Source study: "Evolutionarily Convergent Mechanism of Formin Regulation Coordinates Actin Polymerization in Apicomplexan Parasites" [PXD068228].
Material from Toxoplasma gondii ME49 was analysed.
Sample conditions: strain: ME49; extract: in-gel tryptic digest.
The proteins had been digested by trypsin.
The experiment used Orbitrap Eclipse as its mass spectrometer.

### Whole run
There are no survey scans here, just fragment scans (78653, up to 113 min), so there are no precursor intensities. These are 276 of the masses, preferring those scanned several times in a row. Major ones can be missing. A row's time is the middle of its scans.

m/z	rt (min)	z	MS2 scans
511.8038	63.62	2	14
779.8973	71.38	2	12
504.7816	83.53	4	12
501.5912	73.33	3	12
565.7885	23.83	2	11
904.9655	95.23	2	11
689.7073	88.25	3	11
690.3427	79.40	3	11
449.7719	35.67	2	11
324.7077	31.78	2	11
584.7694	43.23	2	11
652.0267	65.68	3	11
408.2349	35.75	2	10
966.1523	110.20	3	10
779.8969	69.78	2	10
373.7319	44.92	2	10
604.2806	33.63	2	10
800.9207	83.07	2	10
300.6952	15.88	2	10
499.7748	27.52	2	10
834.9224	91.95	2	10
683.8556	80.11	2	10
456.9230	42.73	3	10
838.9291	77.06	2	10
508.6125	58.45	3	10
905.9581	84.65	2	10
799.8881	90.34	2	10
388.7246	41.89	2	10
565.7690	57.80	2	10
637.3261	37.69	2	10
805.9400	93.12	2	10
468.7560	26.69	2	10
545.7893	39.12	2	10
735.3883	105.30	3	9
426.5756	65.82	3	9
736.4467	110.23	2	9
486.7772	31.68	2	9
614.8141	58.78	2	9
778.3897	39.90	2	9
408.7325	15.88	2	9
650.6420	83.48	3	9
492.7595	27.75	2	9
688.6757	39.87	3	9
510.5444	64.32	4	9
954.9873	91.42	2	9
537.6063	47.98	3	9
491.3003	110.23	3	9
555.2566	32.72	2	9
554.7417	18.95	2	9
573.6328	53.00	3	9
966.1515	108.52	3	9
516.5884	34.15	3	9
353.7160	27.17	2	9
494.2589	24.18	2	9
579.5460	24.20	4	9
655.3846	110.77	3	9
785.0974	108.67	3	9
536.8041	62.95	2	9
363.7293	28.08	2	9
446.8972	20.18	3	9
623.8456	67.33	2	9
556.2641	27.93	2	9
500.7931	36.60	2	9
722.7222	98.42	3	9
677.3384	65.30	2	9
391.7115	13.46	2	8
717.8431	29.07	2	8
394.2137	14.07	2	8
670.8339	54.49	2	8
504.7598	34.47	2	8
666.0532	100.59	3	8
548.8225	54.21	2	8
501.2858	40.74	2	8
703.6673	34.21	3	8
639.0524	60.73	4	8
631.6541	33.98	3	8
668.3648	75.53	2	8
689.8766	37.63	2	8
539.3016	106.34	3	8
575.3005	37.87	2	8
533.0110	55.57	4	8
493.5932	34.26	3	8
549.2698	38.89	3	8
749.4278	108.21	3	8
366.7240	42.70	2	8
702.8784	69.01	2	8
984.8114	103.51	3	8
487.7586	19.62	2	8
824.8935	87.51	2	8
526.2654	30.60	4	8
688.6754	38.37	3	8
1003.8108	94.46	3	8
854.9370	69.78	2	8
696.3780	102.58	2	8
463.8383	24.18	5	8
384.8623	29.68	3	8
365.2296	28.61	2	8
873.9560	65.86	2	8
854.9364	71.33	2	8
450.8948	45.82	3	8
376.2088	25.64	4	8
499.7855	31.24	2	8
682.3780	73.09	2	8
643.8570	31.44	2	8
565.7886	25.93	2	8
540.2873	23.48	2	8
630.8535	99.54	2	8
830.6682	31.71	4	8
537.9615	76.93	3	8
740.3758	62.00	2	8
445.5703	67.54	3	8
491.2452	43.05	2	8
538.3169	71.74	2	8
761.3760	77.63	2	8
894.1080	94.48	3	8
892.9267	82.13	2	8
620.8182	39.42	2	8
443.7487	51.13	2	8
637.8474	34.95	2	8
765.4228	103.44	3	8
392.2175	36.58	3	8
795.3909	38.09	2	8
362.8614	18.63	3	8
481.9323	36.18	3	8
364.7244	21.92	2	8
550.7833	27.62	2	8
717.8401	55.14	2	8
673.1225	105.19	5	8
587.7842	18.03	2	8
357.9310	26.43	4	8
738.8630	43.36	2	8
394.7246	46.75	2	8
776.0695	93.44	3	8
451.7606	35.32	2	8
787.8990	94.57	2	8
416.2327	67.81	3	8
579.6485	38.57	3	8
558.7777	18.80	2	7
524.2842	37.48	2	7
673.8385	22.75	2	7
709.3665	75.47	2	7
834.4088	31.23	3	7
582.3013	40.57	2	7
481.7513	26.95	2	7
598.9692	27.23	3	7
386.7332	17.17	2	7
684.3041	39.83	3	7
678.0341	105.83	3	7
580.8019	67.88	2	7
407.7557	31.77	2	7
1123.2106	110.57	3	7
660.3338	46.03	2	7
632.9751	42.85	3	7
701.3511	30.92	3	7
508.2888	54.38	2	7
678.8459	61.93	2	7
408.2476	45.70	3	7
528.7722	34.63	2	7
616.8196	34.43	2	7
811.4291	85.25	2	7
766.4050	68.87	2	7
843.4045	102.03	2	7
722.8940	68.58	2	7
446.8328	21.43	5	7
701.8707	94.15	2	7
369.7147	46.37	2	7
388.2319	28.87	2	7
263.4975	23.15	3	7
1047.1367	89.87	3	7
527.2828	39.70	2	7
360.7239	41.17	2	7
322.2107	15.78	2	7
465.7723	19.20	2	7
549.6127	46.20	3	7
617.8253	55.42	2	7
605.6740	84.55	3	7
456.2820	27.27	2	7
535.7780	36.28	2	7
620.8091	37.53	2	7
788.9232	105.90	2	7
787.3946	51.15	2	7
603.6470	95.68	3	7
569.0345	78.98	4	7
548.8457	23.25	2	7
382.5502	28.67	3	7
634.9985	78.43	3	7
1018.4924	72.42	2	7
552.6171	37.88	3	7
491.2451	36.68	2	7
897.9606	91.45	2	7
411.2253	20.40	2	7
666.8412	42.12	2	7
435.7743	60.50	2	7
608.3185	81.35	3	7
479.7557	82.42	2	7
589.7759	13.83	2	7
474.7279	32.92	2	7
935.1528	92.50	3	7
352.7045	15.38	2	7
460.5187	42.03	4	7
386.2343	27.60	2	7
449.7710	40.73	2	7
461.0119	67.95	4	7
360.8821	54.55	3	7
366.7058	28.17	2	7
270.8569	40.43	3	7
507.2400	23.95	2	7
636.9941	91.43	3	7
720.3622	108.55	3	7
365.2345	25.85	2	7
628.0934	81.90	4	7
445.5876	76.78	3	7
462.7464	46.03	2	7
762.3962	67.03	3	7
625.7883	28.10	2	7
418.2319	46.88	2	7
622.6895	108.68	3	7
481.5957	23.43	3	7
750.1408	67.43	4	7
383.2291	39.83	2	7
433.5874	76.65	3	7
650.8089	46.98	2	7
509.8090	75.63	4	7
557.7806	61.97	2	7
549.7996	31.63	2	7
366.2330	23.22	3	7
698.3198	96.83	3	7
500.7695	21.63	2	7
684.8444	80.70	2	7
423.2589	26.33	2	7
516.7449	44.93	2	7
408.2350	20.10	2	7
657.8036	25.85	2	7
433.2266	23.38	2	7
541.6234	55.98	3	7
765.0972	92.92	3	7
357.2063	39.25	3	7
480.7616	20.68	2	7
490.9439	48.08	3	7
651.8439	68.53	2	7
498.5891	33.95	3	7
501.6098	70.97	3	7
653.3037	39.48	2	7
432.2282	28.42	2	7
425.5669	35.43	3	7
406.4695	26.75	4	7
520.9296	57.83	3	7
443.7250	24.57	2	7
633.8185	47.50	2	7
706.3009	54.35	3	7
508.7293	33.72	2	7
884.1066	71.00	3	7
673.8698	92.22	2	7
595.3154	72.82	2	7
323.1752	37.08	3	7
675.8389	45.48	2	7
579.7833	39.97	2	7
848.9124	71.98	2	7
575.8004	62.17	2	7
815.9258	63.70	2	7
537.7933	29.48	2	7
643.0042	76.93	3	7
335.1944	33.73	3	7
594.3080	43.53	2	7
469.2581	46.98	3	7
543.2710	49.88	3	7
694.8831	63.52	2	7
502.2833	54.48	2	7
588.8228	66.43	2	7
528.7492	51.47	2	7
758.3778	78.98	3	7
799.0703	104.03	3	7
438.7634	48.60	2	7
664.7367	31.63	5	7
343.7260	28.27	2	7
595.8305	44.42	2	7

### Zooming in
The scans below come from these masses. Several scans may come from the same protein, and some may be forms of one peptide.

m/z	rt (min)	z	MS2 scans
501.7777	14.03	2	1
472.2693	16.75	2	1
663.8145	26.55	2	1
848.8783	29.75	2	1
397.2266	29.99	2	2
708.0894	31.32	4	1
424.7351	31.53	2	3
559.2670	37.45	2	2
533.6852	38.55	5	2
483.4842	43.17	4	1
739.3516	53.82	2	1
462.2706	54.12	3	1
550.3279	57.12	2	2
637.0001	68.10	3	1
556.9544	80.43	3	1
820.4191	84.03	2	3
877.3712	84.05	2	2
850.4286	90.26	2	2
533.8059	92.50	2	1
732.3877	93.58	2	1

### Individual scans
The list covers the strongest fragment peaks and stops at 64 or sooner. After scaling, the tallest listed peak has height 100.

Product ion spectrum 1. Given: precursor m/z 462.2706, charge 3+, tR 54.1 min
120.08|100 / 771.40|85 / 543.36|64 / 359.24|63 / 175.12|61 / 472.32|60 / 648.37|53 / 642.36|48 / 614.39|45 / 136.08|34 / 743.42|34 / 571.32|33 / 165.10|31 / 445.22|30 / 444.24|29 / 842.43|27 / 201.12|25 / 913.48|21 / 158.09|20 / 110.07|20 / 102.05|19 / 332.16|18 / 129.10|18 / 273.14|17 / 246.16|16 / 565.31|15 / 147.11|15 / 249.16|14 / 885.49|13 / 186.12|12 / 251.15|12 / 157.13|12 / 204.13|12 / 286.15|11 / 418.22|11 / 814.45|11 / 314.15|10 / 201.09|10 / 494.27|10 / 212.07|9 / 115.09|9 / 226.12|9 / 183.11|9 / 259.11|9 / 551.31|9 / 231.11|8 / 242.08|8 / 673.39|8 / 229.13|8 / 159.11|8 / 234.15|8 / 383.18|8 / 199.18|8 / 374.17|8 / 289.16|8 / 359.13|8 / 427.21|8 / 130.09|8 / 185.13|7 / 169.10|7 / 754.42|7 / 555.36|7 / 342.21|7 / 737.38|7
Peak identities:
* 771.40 = b7
* 543.36 = y5
* 359.24 = y3
* 175.12 = y1
* 472.32 = y4
* 642.36 = b6
* 614.39 = y6
* 571.32 = b5
* 842.43 = b8
* 913.48 = b9
* 158.09 = y1-17
* 102.05 = a1
* 246.16 = y2
* 157.13 = int AI-28
* 286.15 = b2
* 201.09 = int AE
* 229.13 = y2-17
* 185.13 = int AI
* 342.21 = y3-17
Best hit: ERLTAAEAAILAR
Certainty: 0.99

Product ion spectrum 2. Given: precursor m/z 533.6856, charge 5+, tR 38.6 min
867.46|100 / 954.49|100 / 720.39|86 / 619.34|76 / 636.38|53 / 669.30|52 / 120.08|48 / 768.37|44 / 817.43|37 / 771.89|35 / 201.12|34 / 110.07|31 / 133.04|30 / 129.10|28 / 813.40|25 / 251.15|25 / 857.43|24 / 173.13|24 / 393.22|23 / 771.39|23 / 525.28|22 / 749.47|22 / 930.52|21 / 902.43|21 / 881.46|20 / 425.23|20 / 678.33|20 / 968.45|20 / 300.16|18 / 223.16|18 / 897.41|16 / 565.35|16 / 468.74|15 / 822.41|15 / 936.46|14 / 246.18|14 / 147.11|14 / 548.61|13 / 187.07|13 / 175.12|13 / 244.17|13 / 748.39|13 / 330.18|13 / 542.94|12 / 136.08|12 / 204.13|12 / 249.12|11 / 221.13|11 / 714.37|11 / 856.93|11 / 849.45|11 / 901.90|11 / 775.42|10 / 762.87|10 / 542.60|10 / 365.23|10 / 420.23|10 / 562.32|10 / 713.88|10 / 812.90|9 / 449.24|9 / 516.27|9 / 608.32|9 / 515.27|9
Peak identities:
* 636.38 = y6
* 817.43 = y15(2+)
* 771.89 = b14(2+) isotope
* 110.07 = H immonium
* 133.04 = C(cam) immonium
* 129.10 = b2(2+)
* 813.40 = b15-17(2+)
* 393.22 = int AALH
* 771.39 = b14(2+)
* 749.47 = y7
* 881.46 = y16(2+)
* 565.35 = y5
* 147.11 = y1
* 244.17 = y2
* 762.87 = b14-17(2+)
* 562.32 = y10(2+)
* 713.88 = b13(2+)
* 812.90 = b15-18(2+)
Best hit: KKTDSSQQQRPAADTC[Carbamidomethyl]IIAALHPK
Certainty: 0.90

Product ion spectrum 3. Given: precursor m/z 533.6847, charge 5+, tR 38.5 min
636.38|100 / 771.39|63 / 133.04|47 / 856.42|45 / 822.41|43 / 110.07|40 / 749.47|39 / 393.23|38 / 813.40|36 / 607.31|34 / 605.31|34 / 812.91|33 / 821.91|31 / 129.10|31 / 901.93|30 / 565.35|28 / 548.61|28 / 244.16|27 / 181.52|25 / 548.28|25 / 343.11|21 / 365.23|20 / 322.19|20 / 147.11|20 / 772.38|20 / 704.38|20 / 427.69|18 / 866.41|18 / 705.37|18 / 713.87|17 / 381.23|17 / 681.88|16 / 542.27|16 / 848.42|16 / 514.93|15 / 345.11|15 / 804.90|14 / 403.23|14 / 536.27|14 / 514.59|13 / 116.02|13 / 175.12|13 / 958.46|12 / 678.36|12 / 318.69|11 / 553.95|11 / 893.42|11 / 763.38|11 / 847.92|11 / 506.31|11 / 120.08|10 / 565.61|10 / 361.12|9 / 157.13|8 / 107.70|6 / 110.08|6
Same precursor as scan 2 and at about the same time. Recurring here: that scan's b2(2+), b13(2+), b14(2+), y1, y2, y5, y6 and y7.
Peak identities:
* 636.38 = y6
* 771.39 = b14(2+)
* 133.04 = C(cam) immonium
* 822.41 = b15(2+) isotope
* 110.07 = H immonium
* 749.47 = y7
* 393.23 = int AALH
* 813.40 = b15-17(2+)
* 812.91 = b15-18(2+)
* 821.91 = b15(2+)
* 129.10 = b2(2+)
* 901.93 = b16(2+)
* 565.35 = y5
* 548.61 = b15(3+) isotope
* 244.16 = y2
* 548.28 = b15(3+)
* 322.19 = int ALH
* 147.11 = y1
* 705.37 = b13-17(2+)
* 713.87 = b13(2+)
* 381.23 = y3
* 514.93 = b14(3+) isotope
* 514.59 = b14(3+)
* 958.46 = b17(2+)
* 678.36 = b12(2+)
* 318.69 = y6(2+)
* 893.42 = b16-17(2+)
Best hit: KKTDSSQQQRPAADTC[Carbamidomethyl]IIAALHPK
Certainty: 0.99
Another precursor seems to contribute: EAC[Carbamidomethyl]VAMLDR [z=2] - y1 175.12, b3 361.12, y3 403.23, y5 605.31, y6 704.38

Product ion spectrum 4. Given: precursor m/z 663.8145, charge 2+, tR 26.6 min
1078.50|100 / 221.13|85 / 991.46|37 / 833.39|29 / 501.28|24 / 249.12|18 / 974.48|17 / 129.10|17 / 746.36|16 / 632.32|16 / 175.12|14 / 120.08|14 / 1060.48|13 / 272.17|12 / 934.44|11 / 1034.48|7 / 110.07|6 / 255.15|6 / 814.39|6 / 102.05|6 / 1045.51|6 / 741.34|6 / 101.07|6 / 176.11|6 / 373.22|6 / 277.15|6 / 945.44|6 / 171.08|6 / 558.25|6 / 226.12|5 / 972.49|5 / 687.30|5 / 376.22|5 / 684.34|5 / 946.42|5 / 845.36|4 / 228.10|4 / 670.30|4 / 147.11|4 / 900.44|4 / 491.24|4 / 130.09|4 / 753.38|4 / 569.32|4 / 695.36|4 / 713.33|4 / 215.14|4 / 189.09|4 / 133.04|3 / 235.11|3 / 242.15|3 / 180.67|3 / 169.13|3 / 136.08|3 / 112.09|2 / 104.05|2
Peak identities:
* 1078.50 = y11
* 221.13 = a2
* 991.46 = y10
* 833.39 = y8
* 501.28 = y5
* 249.12 = b2
* 746.36 = y7
* 632.32 = y6
* 175.12 = y1
* 120.08 = F immonium
* 1060.48 = y11-18
* 272.17 = y2
* 934.44 = y9
* 255.15 = y2-17
* 373.22 = y3
* 171.08 = int TS-18
* 189.09 = int TS
* 235.11 = int FS
* 112.09 = R-17 immonium
* 104.05 = M immonium
Best hit: TFSGTSNMGATPR
Certainty: 0.90

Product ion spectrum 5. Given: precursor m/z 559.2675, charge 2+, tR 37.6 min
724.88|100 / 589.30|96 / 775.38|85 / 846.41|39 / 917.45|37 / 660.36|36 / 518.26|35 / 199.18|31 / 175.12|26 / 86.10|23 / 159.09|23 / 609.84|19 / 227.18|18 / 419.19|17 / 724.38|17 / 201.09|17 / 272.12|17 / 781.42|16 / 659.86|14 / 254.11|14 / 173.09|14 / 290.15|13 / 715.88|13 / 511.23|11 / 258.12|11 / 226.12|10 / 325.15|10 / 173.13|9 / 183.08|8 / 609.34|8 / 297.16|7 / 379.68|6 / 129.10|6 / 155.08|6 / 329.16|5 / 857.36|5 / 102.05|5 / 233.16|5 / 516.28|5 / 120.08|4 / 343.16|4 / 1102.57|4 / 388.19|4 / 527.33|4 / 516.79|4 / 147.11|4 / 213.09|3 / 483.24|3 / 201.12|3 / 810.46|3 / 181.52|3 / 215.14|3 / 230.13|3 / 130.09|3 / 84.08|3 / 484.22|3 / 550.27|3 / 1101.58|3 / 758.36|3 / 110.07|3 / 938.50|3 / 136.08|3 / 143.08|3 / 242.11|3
Peak identities:
* 589.30 = y5
* 775.38 = y6
* 846.41 = y7
* 917.45 = y8
* 518.26 = y4
* 175.12 = y1
* 159.09 = W immonium
* 419.19 = y3
* 201.09 = b2
* 272.12 = b3
* 254.11 = b3-18
* 173.09 = a2
* 290.15 = y2
* 511.23 = b5-18
* 258.12 = int AW
* 325.15 = b4-18
* 183.08 = b2-18
* 379.68 = y6-17(2+)
* 329.16 = int AAW
* 102.05 = a1
* 343.16 = b4
* 388.19 = y6(2+)
* 230.13 = int AW-28
* 550.27 = precursor-18(2+)
* 758.36 = y6-17
* 143.08 = int AA
Best hit: EAAAWAVEDR
Certainty: 0.99

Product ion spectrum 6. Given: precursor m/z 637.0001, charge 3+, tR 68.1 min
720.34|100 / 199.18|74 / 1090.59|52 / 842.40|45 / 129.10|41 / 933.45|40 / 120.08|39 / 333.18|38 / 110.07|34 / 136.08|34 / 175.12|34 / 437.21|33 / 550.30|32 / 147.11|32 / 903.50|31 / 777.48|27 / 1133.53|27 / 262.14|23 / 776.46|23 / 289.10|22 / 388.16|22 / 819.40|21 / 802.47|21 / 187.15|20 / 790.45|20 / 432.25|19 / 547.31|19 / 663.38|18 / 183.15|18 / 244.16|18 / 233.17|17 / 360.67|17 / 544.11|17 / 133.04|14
Peak identities:
* 720.34 = y6
* 199.18 = a2
* 1090.59 = b11
* 129.10 = y1-18
* 933.45 = y9
* 333.18 = y3
* 110.07 = H immonium
* 437.21 = int GLHE
* 147.11 = y1
* 1133.53 = y11
* 262.14 = y2
* 776.46 = b7
* 289.10 = int C[Carbamidomethyl]Q
* 388.16 = int VC[Carbamidomethyl]Q
* 819.40 = y7
* 432.25 = y4
* 663.38 = b6
* 360.67 = y6(2+)
* 133.04 = C(cam) immonium
Best hit: LIGLHEIAEGGVC[Carbamidomethyl]QVADK
Certainty: 0.99

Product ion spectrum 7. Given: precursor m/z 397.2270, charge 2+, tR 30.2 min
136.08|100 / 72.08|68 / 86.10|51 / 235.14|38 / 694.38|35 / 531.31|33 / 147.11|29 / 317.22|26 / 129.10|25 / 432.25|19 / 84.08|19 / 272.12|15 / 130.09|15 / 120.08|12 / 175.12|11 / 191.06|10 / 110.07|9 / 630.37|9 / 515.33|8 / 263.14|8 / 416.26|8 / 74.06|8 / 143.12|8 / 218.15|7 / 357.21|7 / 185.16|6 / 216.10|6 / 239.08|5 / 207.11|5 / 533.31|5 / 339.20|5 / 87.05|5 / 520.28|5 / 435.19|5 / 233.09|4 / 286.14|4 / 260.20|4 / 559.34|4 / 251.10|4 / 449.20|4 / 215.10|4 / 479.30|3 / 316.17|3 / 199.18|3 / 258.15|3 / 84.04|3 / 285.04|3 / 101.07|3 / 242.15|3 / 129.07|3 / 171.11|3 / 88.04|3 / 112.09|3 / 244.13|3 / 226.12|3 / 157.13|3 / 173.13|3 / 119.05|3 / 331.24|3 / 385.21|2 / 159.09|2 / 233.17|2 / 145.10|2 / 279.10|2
Peak identities:
* 136.08 = Y immonium
* 72.08 = V immonium
* 86.10 = L/I immonium
* 235.14 = a2
* 694.38 = y6
* 531.31 = y5
* 147.11 = y1
* 317.22 = y3
* 129.10 = y1-18
* 432.25 = y4
* 84.08 = K-17 immonium
* 272.12 = int VDG
* 130.09 = y1-17
* 263.14 = b2
* 143.12 = int GL-28
* 435.19 = int YVDG
* 286.14 = int DGL
* 260.20 = y2
* 215.10 = int VD
* 171.11 = int GL
* 88.04 = D immonium
Best hit: VYVDGLK
Certainty: 0.95

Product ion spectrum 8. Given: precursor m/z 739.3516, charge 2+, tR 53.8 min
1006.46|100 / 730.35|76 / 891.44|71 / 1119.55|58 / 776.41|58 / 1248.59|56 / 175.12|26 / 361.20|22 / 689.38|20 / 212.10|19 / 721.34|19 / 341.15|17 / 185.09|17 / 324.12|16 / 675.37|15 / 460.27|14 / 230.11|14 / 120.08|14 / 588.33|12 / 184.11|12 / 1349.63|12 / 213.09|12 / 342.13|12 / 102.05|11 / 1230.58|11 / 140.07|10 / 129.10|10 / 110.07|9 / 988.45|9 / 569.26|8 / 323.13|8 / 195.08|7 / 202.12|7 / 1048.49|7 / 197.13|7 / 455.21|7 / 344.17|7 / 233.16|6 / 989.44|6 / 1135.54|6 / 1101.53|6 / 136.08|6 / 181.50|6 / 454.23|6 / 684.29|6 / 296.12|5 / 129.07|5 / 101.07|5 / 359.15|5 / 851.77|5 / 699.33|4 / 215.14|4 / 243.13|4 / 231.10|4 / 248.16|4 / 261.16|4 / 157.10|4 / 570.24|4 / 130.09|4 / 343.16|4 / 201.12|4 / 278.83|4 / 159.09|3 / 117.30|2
Peak identities:
* 1006.46 = y8
* 730.35 = precursor-18(2+)
* 891.44 = y7
* 1119.55 = y9
* 776.41 = y6
* 1248.59 = y10
* 175.12 = y1
* 361.20 = y2
* 689.38 = y5
* 212.10 = b2-18
* 341.15 = b3-18
* 460.27 = y3
* 230.11 = b2
* 588.33 = y4
* 1349.63 = y11
* 213.09 = b2-17
* 342.13 = b3-17
* 102.05 = E immonium
* 1230.58 = y10-18
* 988.45 = y8-18
* 569.26 = b5-18
* 202.12 = a2
* 455.21 = b4-17
* 344.17 = y2-17
* 989.44 = y8-17
* 1101.53 = y9-18
* 454.23 = b4-18
* 684.29 = b6-18
* 101.07 = a1
* 215.14 = int EL-28
* 243.13 = int EL
* 231.10 = int TE
* 570.24 = b5-17
* 159.09 = W immonium
Best hit: QTELDDSTQVWR
Certainty: 0.99

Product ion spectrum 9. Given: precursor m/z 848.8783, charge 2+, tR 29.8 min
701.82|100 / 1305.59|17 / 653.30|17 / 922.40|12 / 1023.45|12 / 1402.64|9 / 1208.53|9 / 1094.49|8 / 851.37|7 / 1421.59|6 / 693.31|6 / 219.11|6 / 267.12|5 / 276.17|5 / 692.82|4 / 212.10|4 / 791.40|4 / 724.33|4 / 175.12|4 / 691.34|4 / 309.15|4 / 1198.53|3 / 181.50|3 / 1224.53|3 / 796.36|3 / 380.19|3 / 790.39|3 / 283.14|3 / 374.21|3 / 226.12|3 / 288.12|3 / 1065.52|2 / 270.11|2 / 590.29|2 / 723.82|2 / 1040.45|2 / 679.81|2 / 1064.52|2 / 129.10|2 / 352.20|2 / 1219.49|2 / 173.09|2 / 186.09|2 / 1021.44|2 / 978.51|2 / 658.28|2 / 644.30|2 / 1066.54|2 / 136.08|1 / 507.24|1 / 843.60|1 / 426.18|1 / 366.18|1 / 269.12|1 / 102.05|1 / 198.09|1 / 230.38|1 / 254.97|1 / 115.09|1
Peak identities:
* 701.82 = y13(2+)
* 1305.59 = y12
* 653.30 = y12(2+)
* 922.40 = y8
* 1023.45 = y9
* 1402.64 = y13
* 1208.53 = y11
* 1094.49 = y10
* 851.37 = y7
* 693.31 = y13-17(2+)
* 267.12 = a2
* 692.82 = y13-18(2+)
* 212.10 = int PN
* 175.12 = y1
* 691.34 = y6
* 309.15 = int PPN
* 380.19 = int PPNA
* 283.14 = int PNA
* 374.21 = y3
* 288.12 = int SEA
* 270.11 = int SEA-18
* 590.29 = y5
* 173.09 = int AT
* 186.09 = int NA
* 644.30 = y12-18(2+)
* 136.08 = Y immonium
* 426.18 = y7(2+)
* 102.05 = E immonium
Best hit: YMPPNATAC[Carbamidomethyl]TSEAQR
Certainty: 0.99

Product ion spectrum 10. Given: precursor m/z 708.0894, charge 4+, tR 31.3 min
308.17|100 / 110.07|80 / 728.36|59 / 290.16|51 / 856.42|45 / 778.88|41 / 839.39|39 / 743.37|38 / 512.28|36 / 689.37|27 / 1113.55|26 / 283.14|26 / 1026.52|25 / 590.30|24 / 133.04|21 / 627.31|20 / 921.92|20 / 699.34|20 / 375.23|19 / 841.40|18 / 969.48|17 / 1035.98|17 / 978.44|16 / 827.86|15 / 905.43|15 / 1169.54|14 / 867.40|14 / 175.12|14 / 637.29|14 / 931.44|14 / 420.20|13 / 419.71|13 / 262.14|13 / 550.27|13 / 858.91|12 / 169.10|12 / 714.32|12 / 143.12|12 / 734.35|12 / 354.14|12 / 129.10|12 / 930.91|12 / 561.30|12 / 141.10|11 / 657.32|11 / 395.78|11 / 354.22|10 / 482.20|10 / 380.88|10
Peak identities:
* 308.17 = b3
* 110.07 = H immonium
* 728.36 = y6
* 290.16 = b3-18
* 856.42 = y7
* 778.88 = b17(2+)
* 839.39 = y7-17
* 743.37 = b16(2+)
* 512.28 = y4
* 689.37 = b7
* 1113.55 = y10
* 283.14 = int PAN
* 1026.52 = y9
* 590.30 = b6
* 133.04 = C(cam) immonium
* 627.31 = y5
* 921.92 = b20-18(2+)
* 699.34 = b15-17(2+)
* 375.23 = y3
* 841.40 = y25(3+)
* 969.48 = y8
* 978.44 = y19(2+)
* 637.29 = y11(2+)
* 420.20 = y7-17(2+)
* 419.71 = y7-18(2+)
* 262.14 = y2
* 858.91 = b18(2+)
* 169.10 = int PA
* 714.32 = y21(3+)
* 143.12 = a2
* 734.35 = b16-18(2+)
* 354.14 = int TDH
* 129.10 = y1-18
* 930.91 = b20(2+)
* 141.10 = int PA-28
* 657.32 = b14(2+)
* 482.20 = int QTDH
Best hit: GLHPANVANSGGHTTAAC[Carbamidomethyl]SGLQTDHIDK
Certainty: 0.99

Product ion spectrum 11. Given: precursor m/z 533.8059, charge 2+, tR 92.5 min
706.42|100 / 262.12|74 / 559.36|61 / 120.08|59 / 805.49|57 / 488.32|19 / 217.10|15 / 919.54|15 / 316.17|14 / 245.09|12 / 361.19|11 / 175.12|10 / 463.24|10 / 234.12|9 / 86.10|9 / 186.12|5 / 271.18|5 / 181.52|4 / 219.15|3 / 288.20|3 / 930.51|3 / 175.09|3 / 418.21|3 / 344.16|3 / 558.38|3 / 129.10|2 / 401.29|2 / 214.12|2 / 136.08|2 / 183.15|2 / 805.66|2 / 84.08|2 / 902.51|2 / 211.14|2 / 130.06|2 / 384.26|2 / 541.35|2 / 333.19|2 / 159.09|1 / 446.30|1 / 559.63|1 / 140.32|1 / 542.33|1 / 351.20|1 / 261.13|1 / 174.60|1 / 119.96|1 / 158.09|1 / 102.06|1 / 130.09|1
Peak identities:
* 706.42 = y6
* 262.12 = b2
* 559.36 = y5
* 120.08 = F immonium
* 805.49 = y7
* 488.32 = y4
* 919.54 = y8
* 245.09 = b2-17
* 361.19 = b3
* 175.12 = y1
* 234.12 = a2
* 86.10 = L/I immonium
* 186.12 = int NV-28
* 271.18 = y2-17
* 288.20 = y2
* 344.16 = b3-17
* 401.29 = y3
* 214.12 = int NV
* 902.51 = y8-17
* 384.26 = y3-17
* 541.35 = y5-18
* 333.19 = a3
* 542.33 = y5-17
* 158.09 = y1-17
Best hit: FNVFASILR
Certainty: 0.99

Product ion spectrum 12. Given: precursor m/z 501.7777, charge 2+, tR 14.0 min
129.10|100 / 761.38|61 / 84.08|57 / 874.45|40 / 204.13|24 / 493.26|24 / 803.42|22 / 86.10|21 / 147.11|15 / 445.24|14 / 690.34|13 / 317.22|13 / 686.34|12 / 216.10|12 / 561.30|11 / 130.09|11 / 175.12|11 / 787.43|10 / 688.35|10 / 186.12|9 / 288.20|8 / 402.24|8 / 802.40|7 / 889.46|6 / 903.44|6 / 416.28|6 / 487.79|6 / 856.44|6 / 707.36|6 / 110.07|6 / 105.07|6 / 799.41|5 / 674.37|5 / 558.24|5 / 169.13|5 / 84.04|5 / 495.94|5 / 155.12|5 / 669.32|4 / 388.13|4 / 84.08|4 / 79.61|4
Peak identities:
* 129.10 = y1-18
* 84.08 = K-17 immonium
* 874.45 = y8
* 204.13 = y2
* 493.26 = precursor-17(2+)
* 803.42 = y7
* 86.10 = L/I immonium
* 147.11 = y1
* 317.22 = y3
* 686.34 = b6
* 130.09 = y1-17
* 186.12 = y2-18
* 416.28 = y4
* 856.44 = b8
* 799.41 = b7
* 674.37 = y6
* 84.04 = E-18 immonium
* 669.32 = b6-17
* 388.13 = int EEE
Best hit: KAEEEVLGK
Certainty: 0.99

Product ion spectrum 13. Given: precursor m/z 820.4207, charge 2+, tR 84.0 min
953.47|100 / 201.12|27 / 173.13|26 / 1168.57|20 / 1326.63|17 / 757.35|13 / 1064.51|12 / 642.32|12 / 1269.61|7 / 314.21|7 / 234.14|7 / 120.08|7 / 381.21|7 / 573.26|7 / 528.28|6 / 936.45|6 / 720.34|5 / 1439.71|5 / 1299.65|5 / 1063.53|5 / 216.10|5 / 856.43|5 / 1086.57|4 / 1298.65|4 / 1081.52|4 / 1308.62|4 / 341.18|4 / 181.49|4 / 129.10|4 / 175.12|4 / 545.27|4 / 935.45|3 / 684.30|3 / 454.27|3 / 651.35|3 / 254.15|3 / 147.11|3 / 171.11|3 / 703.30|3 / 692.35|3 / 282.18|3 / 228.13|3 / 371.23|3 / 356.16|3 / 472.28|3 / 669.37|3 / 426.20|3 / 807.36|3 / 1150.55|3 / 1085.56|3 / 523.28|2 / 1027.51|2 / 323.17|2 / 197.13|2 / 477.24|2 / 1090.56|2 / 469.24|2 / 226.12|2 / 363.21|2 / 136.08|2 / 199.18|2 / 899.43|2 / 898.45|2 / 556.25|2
Peak identities:
* 953.47 = y8
* 201.12 = b2
* 173.13 = a2
* 1168.57 = y10
* 1326.63 = y12
* 757.35 = y6
* 1064.51 = y9-17
* 642.32 = y5
* 1269.61 = y11
* 314.21 = b3
* 234.14 = y2
* 120.08 = F immonium
* 381.21 = y3
* 573.26 = int PVDNF
* 528.28 = y4
* 936.45 = y8-17
* 720.34 = int PVDNFF
* 1439.71 = y13
* 1063.53 = y9-18
* 216.10 = int SQ
* 856.43 = y7
* 1081.52 = y9
* 1308.62 = y12-18
* 129.10 = y1-18
* 935.45 = y8-18
* 454.27 = b5-18
* 147.11 = y1
* 171.11 = int LG
* 371.23 = b4
* 472.28 = b5
* 669.37 = b7-18
* 426.20 = int PVDN
* 1150.55 = y10-18
* 197.13 = int PV
* 477.24 = y8(2+)
* 226.12 = int QP
* 363.21 = y3-18
Best hit: SLLGTSQPVDNFFSK
Certainty: 0.99

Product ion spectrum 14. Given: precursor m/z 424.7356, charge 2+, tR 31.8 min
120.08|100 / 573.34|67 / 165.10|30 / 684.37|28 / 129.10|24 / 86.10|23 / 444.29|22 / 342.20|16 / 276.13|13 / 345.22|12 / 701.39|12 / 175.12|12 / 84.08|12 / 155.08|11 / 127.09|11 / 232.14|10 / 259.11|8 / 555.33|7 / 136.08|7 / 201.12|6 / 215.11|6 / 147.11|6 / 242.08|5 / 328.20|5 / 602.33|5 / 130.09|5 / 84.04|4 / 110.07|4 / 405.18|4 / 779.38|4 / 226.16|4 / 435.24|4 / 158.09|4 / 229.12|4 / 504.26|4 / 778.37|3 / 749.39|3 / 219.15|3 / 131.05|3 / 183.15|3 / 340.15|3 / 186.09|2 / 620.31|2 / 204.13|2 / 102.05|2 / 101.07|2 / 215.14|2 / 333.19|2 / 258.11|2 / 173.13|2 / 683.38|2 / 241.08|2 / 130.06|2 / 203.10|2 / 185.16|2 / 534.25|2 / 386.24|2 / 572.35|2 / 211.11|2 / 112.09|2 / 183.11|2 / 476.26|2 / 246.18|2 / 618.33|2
Peak identities:
* 120.08 = F immonium
* 573.34 = y5
* 684.37 = y6-17
* 86.10 = L/I immonium
* 444.29 = y4
* 342.20 = y6-18(2+)
* 276.13 = b2
* 345.22 = y3
* 701.39 = y6
* 175.12 = y1
* 232.14 = y2
* 259.11 = b2-17
* 555.33 = y5-18
* 201.12 = int EV-28
* 215.11 = y2-17
* 328.20 = y3-17
* 84.04 = E-18 immonium
* 158.09 = y1-17
* 229.12 = int EV
* 102.05 = E immonium
* 101.07 = Q immonium
* 258.11 = int QE
* 683.38 = y6-18
* 211.11 = int EV-18
* 112.09 = R-17 immonium
Best hit: FQEVLGR
Certainty: 0.99

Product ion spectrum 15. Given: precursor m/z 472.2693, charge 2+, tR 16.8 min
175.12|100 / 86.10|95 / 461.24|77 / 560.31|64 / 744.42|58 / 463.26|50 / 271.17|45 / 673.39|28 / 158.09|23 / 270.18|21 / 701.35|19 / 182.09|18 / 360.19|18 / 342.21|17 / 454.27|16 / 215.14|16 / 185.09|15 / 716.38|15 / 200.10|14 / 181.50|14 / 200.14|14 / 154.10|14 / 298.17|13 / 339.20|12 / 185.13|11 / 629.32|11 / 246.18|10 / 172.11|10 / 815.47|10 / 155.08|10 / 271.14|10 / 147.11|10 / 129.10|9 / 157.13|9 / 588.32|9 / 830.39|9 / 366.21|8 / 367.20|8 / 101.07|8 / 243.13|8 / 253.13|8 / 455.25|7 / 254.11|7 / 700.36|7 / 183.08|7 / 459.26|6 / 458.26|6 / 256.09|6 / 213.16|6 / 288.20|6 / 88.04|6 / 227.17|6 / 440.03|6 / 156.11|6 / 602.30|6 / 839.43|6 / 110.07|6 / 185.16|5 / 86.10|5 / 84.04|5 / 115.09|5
Peak identities:
* 175.12 = y1
* 86.10 = L/I immonium
* 461.24 = y5
* 560.31 = y6
* 744.42 = y8
* 463.26 = precursor-18(2+)
* 673.39 = y7
* 158.09 = y1-17
* 182.09 = b2-18
* 360.19 = y4
* 200.10 = b2
* 185.13 = int AL
* 172.11 = a2
* 815.47 = y9
* 271.14 = b3
* 157.13 = int AL-28
* 366.21 = b4-18
* 367.20 = b4-17
* 101.07 = a1
* 253.13 = b3-18
* 254.11 = b3-17
* 183.08 = b2-17
* 213.16 = int LV
* 185.16 = int LV-28
* 84.04 = Q-17 immonium
Best hit: QAALVTGGAR
Certainty: 0.99

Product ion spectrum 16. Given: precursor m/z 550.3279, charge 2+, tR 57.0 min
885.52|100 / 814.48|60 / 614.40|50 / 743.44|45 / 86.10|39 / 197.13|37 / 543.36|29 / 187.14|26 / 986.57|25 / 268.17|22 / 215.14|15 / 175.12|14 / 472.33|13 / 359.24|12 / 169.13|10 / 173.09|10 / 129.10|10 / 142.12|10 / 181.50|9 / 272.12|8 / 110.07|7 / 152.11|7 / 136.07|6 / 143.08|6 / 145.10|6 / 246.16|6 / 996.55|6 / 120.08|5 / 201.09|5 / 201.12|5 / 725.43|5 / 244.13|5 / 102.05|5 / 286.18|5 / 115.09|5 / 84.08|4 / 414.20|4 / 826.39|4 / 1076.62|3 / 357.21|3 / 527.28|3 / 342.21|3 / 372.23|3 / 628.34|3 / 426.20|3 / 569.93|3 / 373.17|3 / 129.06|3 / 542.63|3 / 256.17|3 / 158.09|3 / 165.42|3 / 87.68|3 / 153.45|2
Compared with scan 1, this peptide measures about 285.15 Da lighter. Recurring here: that scan's y1, y2, y3, y4, y5 and y6. Moved by the same mass: that scan's b5 to 286.18 (b3 here), b6 to 357.21 (b4 here).
Peak identities:
* 885.52 = y9
* 814.48 = y8
* 614.40 = y6
* 743.44 = y7
* 86.10 = L/I immonium
* 197.13 = b2-18
* 543.36 = y5
* 187.14 = a2
* 986.57 = y10
* 268.17 = b3-18
* 215.14 = b2
* 175.12 = y1
* 472.33 = y4
* 359.24 = y3
* 173.09 = int TA
* 272.12 = int AAE
* 143.08 = int AA
* 145.10 = int TA-28
* 246.16 = y2
* 201.09 = int AE
* 725.43 = y7-18
* 244.13 = int TAA
* 102.05 = E immonium
* 286.18 = b3
* 115.09 = int AA-28
* 357.21 = b4
* 342.21 = y3-17
* 372.23 = y7(2+)
* 373.17 = int TAAE
* 256.17 = int AAI
* 158.09 = y1-17
Best hit: LTAAEAAILAR
Certainty: 0.99

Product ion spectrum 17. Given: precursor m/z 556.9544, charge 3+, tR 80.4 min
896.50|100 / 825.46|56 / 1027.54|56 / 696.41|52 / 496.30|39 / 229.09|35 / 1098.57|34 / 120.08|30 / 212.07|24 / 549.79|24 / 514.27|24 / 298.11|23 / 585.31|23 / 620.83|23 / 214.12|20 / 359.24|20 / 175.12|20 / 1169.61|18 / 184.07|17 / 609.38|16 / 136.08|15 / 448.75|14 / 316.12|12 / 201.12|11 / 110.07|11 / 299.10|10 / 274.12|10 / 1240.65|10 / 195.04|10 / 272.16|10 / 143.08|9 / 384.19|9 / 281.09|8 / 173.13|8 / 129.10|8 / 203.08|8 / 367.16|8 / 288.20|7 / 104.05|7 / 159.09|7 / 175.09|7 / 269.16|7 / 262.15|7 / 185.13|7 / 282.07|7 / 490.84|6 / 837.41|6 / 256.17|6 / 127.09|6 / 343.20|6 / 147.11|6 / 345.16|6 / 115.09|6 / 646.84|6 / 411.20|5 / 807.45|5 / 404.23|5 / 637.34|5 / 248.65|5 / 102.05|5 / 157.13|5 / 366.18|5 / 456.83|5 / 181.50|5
Peak identities:
* 896.50 = y8
* 825.46 = y7
* 1027.54 = y9
* 696.41 = y6
* 496.30 = y4
* 229.09 = b2
* 1098.57 = y10
* 212.07 = b2-17
* 549.79 = y10(2+)
* 514.27 = y9(2+)
* 298.11 = b3-18
* 585.31 = y11(2+)
* 620.83 = y12(2+)
* 214.12 = int AAA
* 359.24 = y3
* 175.12 = y1
* 1169.61 = y11
* 609.38 = y5
* 448.75 = y8(2+)
* 316.12 = b3
* 201.12 = int SL
* 110.07 = H immonium
* 299.10 = b3-17
* 274.12 = int AAM
* 1240.65 = y12
* 272.16 = int SLA
* 143.08 = int AA
* 173.13 = int SL-28
* 203.08 = int AM
* 288.20 = y2
* 104.05 = M immonium
* 175.09 = int AM-28
* 185.13 = int LA
* 256.17 = int LAA
* 343.20 = int SLAA
* 345.16 = int AAAM
* 115.09 = int AA-28
* 411.20 = b4-18
* 807.45 = y7-18
* 404.23 = y7-18(2+)
* 248.65 = y4(2+)
* 102.05 = E immonium
* 157.13 = int LA-28
Best hit: NNSLAAAMAESIHALR
Certainty: 0.99

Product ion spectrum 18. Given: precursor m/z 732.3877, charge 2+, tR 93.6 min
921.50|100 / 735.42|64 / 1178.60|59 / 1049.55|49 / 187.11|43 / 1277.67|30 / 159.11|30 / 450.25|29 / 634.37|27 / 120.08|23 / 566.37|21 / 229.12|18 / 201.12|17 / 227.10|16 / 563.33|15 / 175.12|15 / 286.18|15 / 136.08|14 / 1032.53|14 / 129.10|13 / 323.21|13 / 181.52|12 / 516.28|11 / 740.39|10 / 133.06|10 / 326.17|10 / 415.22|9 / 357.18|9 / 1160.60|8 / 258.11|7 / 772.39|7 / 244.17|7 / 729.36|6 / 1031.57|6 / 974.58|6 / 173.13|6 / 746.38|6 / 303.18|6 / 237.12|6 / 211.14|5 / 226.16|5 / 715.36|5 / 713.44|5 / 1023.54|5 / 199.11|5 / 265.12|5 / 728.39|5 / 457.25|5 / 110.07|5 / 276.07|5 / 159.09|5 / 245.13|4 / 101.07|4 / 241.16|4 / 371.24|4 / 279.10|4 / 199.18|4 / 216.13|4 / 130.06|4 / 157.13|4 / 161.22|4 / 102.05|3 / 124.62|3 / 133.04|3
Peak identities:
* 921.50 = y7
* 735.42 = y6
* 1178.60 = y9
* 1049.55 = y8
* 187.11 = b2
* 1277.67 = y10
* 159.11 = a2
* 450.25 = y3
* 634.37 = y5
* 120.08 = F immonium
* 229.12 = int VE
* 201.12 = int VE-28
* 563.33 = y4
* 175.12 = y1
* 286.18 = b3
* 1032.53 = y8-17
* 516.28 = y8-18(2+)
* 415.22 = b4
* 357.18 = int VEQ
* 258.11 = int EQ
* 729.36 = b6
* 303.18 = y2
* 159.09 = W immonium
* 101.07 = Q immonium
* 102.05 = E immonium
Best hit: SVVEQWTAIFQR
Certainty: 0.99

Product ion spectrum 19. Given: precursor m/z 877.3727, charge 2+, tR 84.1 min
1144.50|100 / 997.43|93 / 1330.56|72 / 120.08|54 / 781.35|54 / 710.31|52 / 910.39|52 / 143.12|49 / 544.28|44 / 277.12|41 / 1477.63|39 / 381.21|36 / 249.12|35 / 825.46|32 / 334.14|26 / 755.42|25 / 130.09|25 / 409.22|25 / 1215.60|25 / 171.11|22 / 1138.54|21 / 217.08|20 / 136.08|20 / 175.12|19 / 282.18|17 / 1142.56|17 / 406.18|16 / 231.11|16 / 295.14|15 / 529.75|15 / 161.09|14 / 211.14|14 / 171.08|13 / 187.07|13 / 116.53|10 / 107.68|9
Peak identities:
* 1144.50 = y10
* 997.43 = y9
* 1330.56 = y12
* 120.08 = F immonium
* 781.35 = y7
* 710.31 = y6
* 910.39 = y8
* 277.12 = b2
* 1477.63 = y13
* 249.12 = a2
* 334.14 = int FGE
* 409.22 = y3
* 175.12 = y1
* 406.18 = b3-18
* 187.07 = int GE
Best hit: EFFGEFSEAGEDSFR
Certainty: 0.99

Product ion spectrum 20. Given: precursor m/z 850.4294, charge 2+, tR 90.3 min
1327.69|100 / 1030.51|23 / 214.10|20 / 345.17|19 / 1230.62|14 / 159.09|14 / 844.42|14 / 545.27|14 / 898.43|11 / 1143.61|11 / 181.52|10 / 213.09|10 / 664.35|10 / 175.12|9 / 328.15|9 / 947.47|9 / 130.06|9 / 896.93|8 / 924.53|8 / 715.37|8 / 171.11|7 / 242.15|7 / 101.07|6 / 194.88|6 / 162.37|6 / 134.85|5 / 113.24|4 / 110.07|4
Peak identities:
* 1327.69 = y13
* 1030.51 = y10
* 345.17 = a2
* 1230.62 = y12
* 159.09 = W immonium
* 844.42 = y8
* 545.27 = y5
* 1143.61 = y11
* 664.35 = y13(2+)
* 175.12 = y1
* 715.37 = y7
* 171.11 = int AV
Best hit: WWPSLSVEAVSGPER
Certainty: 0.99

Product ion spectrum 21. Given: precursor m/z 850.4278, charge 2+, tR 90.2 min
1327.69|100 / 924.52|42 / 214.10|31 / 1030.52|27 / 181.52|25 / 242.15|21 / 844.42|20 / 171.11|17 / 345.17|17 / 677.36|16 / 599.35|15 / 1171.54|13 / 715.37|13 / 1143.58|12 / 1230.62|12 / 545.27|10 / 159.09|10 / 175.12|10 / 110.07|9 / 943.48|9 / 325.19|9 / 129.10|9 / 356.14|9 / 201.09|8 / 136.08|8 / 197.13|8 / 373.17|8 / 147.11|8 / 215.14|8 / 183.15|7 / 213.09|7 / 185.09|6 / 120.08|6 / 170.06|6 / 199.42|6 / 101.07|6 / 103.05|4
Same precursor as scan 20 and at about the same time. Recurring here: that scan's y1, y5, y7, y8, y10, y11, y12 and y13.
Peak identities:
* 1327.69 = y13
* 1030.52 = y10
* 844.42 = y8
* 171.11 = int AV
* 345.17 = a2
* 715.37 = y7
* 1143.58 = y11
* 1230.62 = y12
* 545.27 = y5
* 159.09 = W immonium
* 175.12 = y1
* 943.48 = y9
* 201.09 = int EA
* 373.17 = b2
* 185.09 = int PS
Best hit: WWPSLSVEAVSGPER
Certainty: 0.99

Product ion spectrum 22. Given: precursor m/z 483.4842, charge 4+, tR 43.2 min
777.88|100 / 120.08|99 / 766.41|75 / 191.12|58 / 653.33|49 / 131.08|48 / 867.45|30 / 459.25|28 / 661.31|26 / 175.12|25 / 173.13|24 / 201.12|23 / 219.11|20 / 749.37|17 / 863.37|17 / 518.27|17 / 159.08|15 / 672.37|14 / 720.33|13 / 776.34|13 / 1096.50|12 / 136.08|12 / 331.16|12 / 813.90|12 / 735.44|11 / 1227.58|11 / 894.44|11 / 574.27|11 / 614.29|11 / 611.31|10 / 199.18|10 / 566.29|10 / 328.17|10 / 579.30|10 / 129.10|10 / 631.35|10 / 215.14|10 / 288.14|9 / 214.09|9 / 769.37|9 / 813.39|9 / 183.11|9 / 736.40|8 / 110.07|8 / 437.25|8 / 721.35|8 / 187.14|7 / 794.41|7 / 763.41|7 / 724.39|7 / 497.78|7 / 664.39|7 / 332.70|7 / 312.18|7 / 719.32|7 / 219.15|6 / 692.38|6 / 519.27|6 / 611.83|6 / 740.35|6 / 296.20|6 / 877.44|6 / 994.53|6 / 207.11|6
Peak identities:
* 777.88 = y15(2+)
* 120.08 = F immonium
* 191.12 = a2
* 131.08 = int SA-28
* 459.25 = y3
* 661.31 = y5
* 175.12 = y1
* 219.11 = b2
* 749.37 = y14(2+)
* 863.37 = y7
* 159.08 = int SA
* 776.34 = y6
* 331.16 = y5(2+)
* 813.90 = y16(2+) isotope
* 1227.58 = y11
* 574.27 = y4
* 614.29 = y11(2+)
* 328.17 = int GGGR
* 288.14 = b3-18
* 769.37 = y15-17(2+)
* 813.39 = y16(2+)
* 110.07 = H immonium
* 312.18 = y2
* 740.35 = y14-18(2+)
Best hit: AFSAGGGRPPGLSDSDFHR
Certainty: 0.99
Another precursor seems to contribute: VTLSEVYR [z=2] - b2 201.12, y3 437.25, y4 566.29, y5 653.33, y6 766.41

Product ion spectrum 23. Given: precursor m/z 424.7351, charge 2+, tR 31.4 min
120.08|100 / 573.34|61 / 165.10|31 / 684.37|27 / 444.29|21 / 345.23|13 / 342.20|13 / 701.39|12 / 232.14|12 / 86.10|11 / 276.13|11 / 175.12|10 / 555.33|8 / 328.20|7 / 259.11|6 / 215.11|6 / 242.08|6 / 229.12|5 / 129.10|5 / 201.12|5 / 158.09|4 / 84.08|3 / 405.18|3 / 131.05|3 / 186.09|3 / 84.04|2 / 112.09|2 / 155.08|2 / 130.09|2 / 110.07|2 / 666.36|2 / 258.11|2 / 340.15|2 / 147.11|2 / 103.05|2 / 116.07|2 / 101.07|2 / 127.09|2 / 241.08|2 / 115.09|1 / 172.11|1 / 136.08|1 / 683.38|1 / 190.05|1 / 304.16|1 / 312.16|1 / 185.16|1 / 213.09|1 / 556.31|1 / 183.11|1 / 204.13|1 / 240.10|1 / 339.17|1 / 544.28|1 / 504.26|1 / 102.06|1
The same precursor as scan 14 and at about the same time. The peaks in common include scan 14's b2, y1, y2, y3, y4, y5 and y6.
Peak identities:
* 120.08 = F immonium
* 573.34 = y5
* 684.37 = y6-17
* 444.29 = y4
* 345.23 = y3
* 342.20 = y6-18(2+)
* 701.39 = y6
* 232.14 = y2
* 86.10 = L/I immonium
* 276.13 = b2
* 175.12 = y1
* 555.33 = y5-18
* 328.20 = y3-17
* 259.11 = b2-17
* 215.11 = y2-17
* 229.12 = int EV
* 201.12 = int EV-28
* 158.09 = y1-17
* 405.18 = b3
* 84.04 = E-18 immonium
* 112.09 = R-17 immonium
* 258.11 = int QE
* 101.07 = Q immonium
* 683.38 = y6-18
* 556.31 = y5-17
* 240.10 = int QE-18
* 102.06 = E immonium
Best hit: FQEVLGR
Certainty: 0.99

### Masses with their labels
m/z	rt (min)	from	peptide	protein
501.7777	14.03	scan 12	KAEEEVLGK	Uncharacterized protein (S8F1K1)
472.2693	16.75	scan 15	QAALVTGGAR	Transmembrane protein (A0A125YMC3)
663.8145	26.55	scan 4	TFSGTSNMGATPR	PGAP1 family protein (S8GDV6)
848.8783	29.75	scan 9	YMPPNATAC[Carbamidomethyl]TSEAQR	PGAP1 family protein (S8GDV6)
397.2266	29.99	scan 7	VYVDGLK	Uncharacterized protein (S8F1K1)
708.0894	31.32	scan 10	GLHPANVANSGGHTTAAC[Carbamidomethyl]SGLQTDHIDK	PGAP1 family protein (S8GDV6)
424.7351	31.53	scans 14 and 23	FQEVLGR	Uncharacterized protein (S8F1K1)
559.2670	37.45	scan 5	EAAAWAVEDR	Transmembrane protein (A0A125YMC3)
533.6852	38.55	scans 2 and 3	KKTDSSQQQRPAADTC[Carbamidomethyl]IIAALHPK	Uncharacterized protein (S8F1K1)
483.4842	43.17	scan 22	AFSAGGGRPPGLSDSDFHR	Transmembrane protein (A0A125YMC3)
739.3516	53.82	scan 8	QTELDDSTQVWR	PGAP1 family protein (S8GDV6)
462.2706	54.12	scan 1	ERLTAAEAAILAR	Uncharacterized protein (S8F1K1)
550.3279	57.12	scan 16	LTAAEAAILAR	Uncharacterized protein (S8F1K1)
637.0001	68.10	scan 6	LIGLHEIAEGGVC[Carbamidomethyl]QVADK	PGAP1 family protein (S8GDV6)
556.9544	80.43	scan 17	NNSLAAAMAESIHALR	PGAP1 family protein (S8GDV6)
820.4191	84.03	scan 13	SLLGTSQPVDNFFSK	Transmembrane protein (A0A125YMC3)
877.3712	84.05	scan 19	EFFGEFSEAGEDSFR	Transmembrane protein (A0A125YMC3)
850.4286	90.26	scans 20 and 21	WWPSLSVEAVSGPER	PGAP1 family protein (S8GDV6)
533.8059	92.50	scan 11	FNVFASILR	PGAP1 family protein (S8GDV6)
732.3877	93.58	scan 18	SVVEQWTAIFQR	PGAP1 family protein (S8GDV6)

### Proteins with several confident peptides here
- Scans 1, 2, 3, 7, 12, 14, 16 and 23: 6 peptides of Uncharacterized protein (TGME49_228770, S8F1K1). These scans cover residues 119-131, 155-161, 204-210, 233-241 and 288-311 of its 542 residues.
- Scans 4, 6, 8, 9, 10, 11, 17, 18, 20 and 21: 9 peptides of PGAP1 family protein (TGME49_205040, S8GDV6). These scans cover residues 1307-1321, 1333-1344, 1365-1379, 1391-1403, 1532-1559, 1903-1948 and 1986-1994 of its 2110 residues.
- Scans 5, 13, 15, 19 and 22: 5 peptides of Transmembrane protein (TGME49_278960, A0A125YMC3). These scans cover residues 10-28, 160-169, 177-186 and 349-378 of its 537 residues.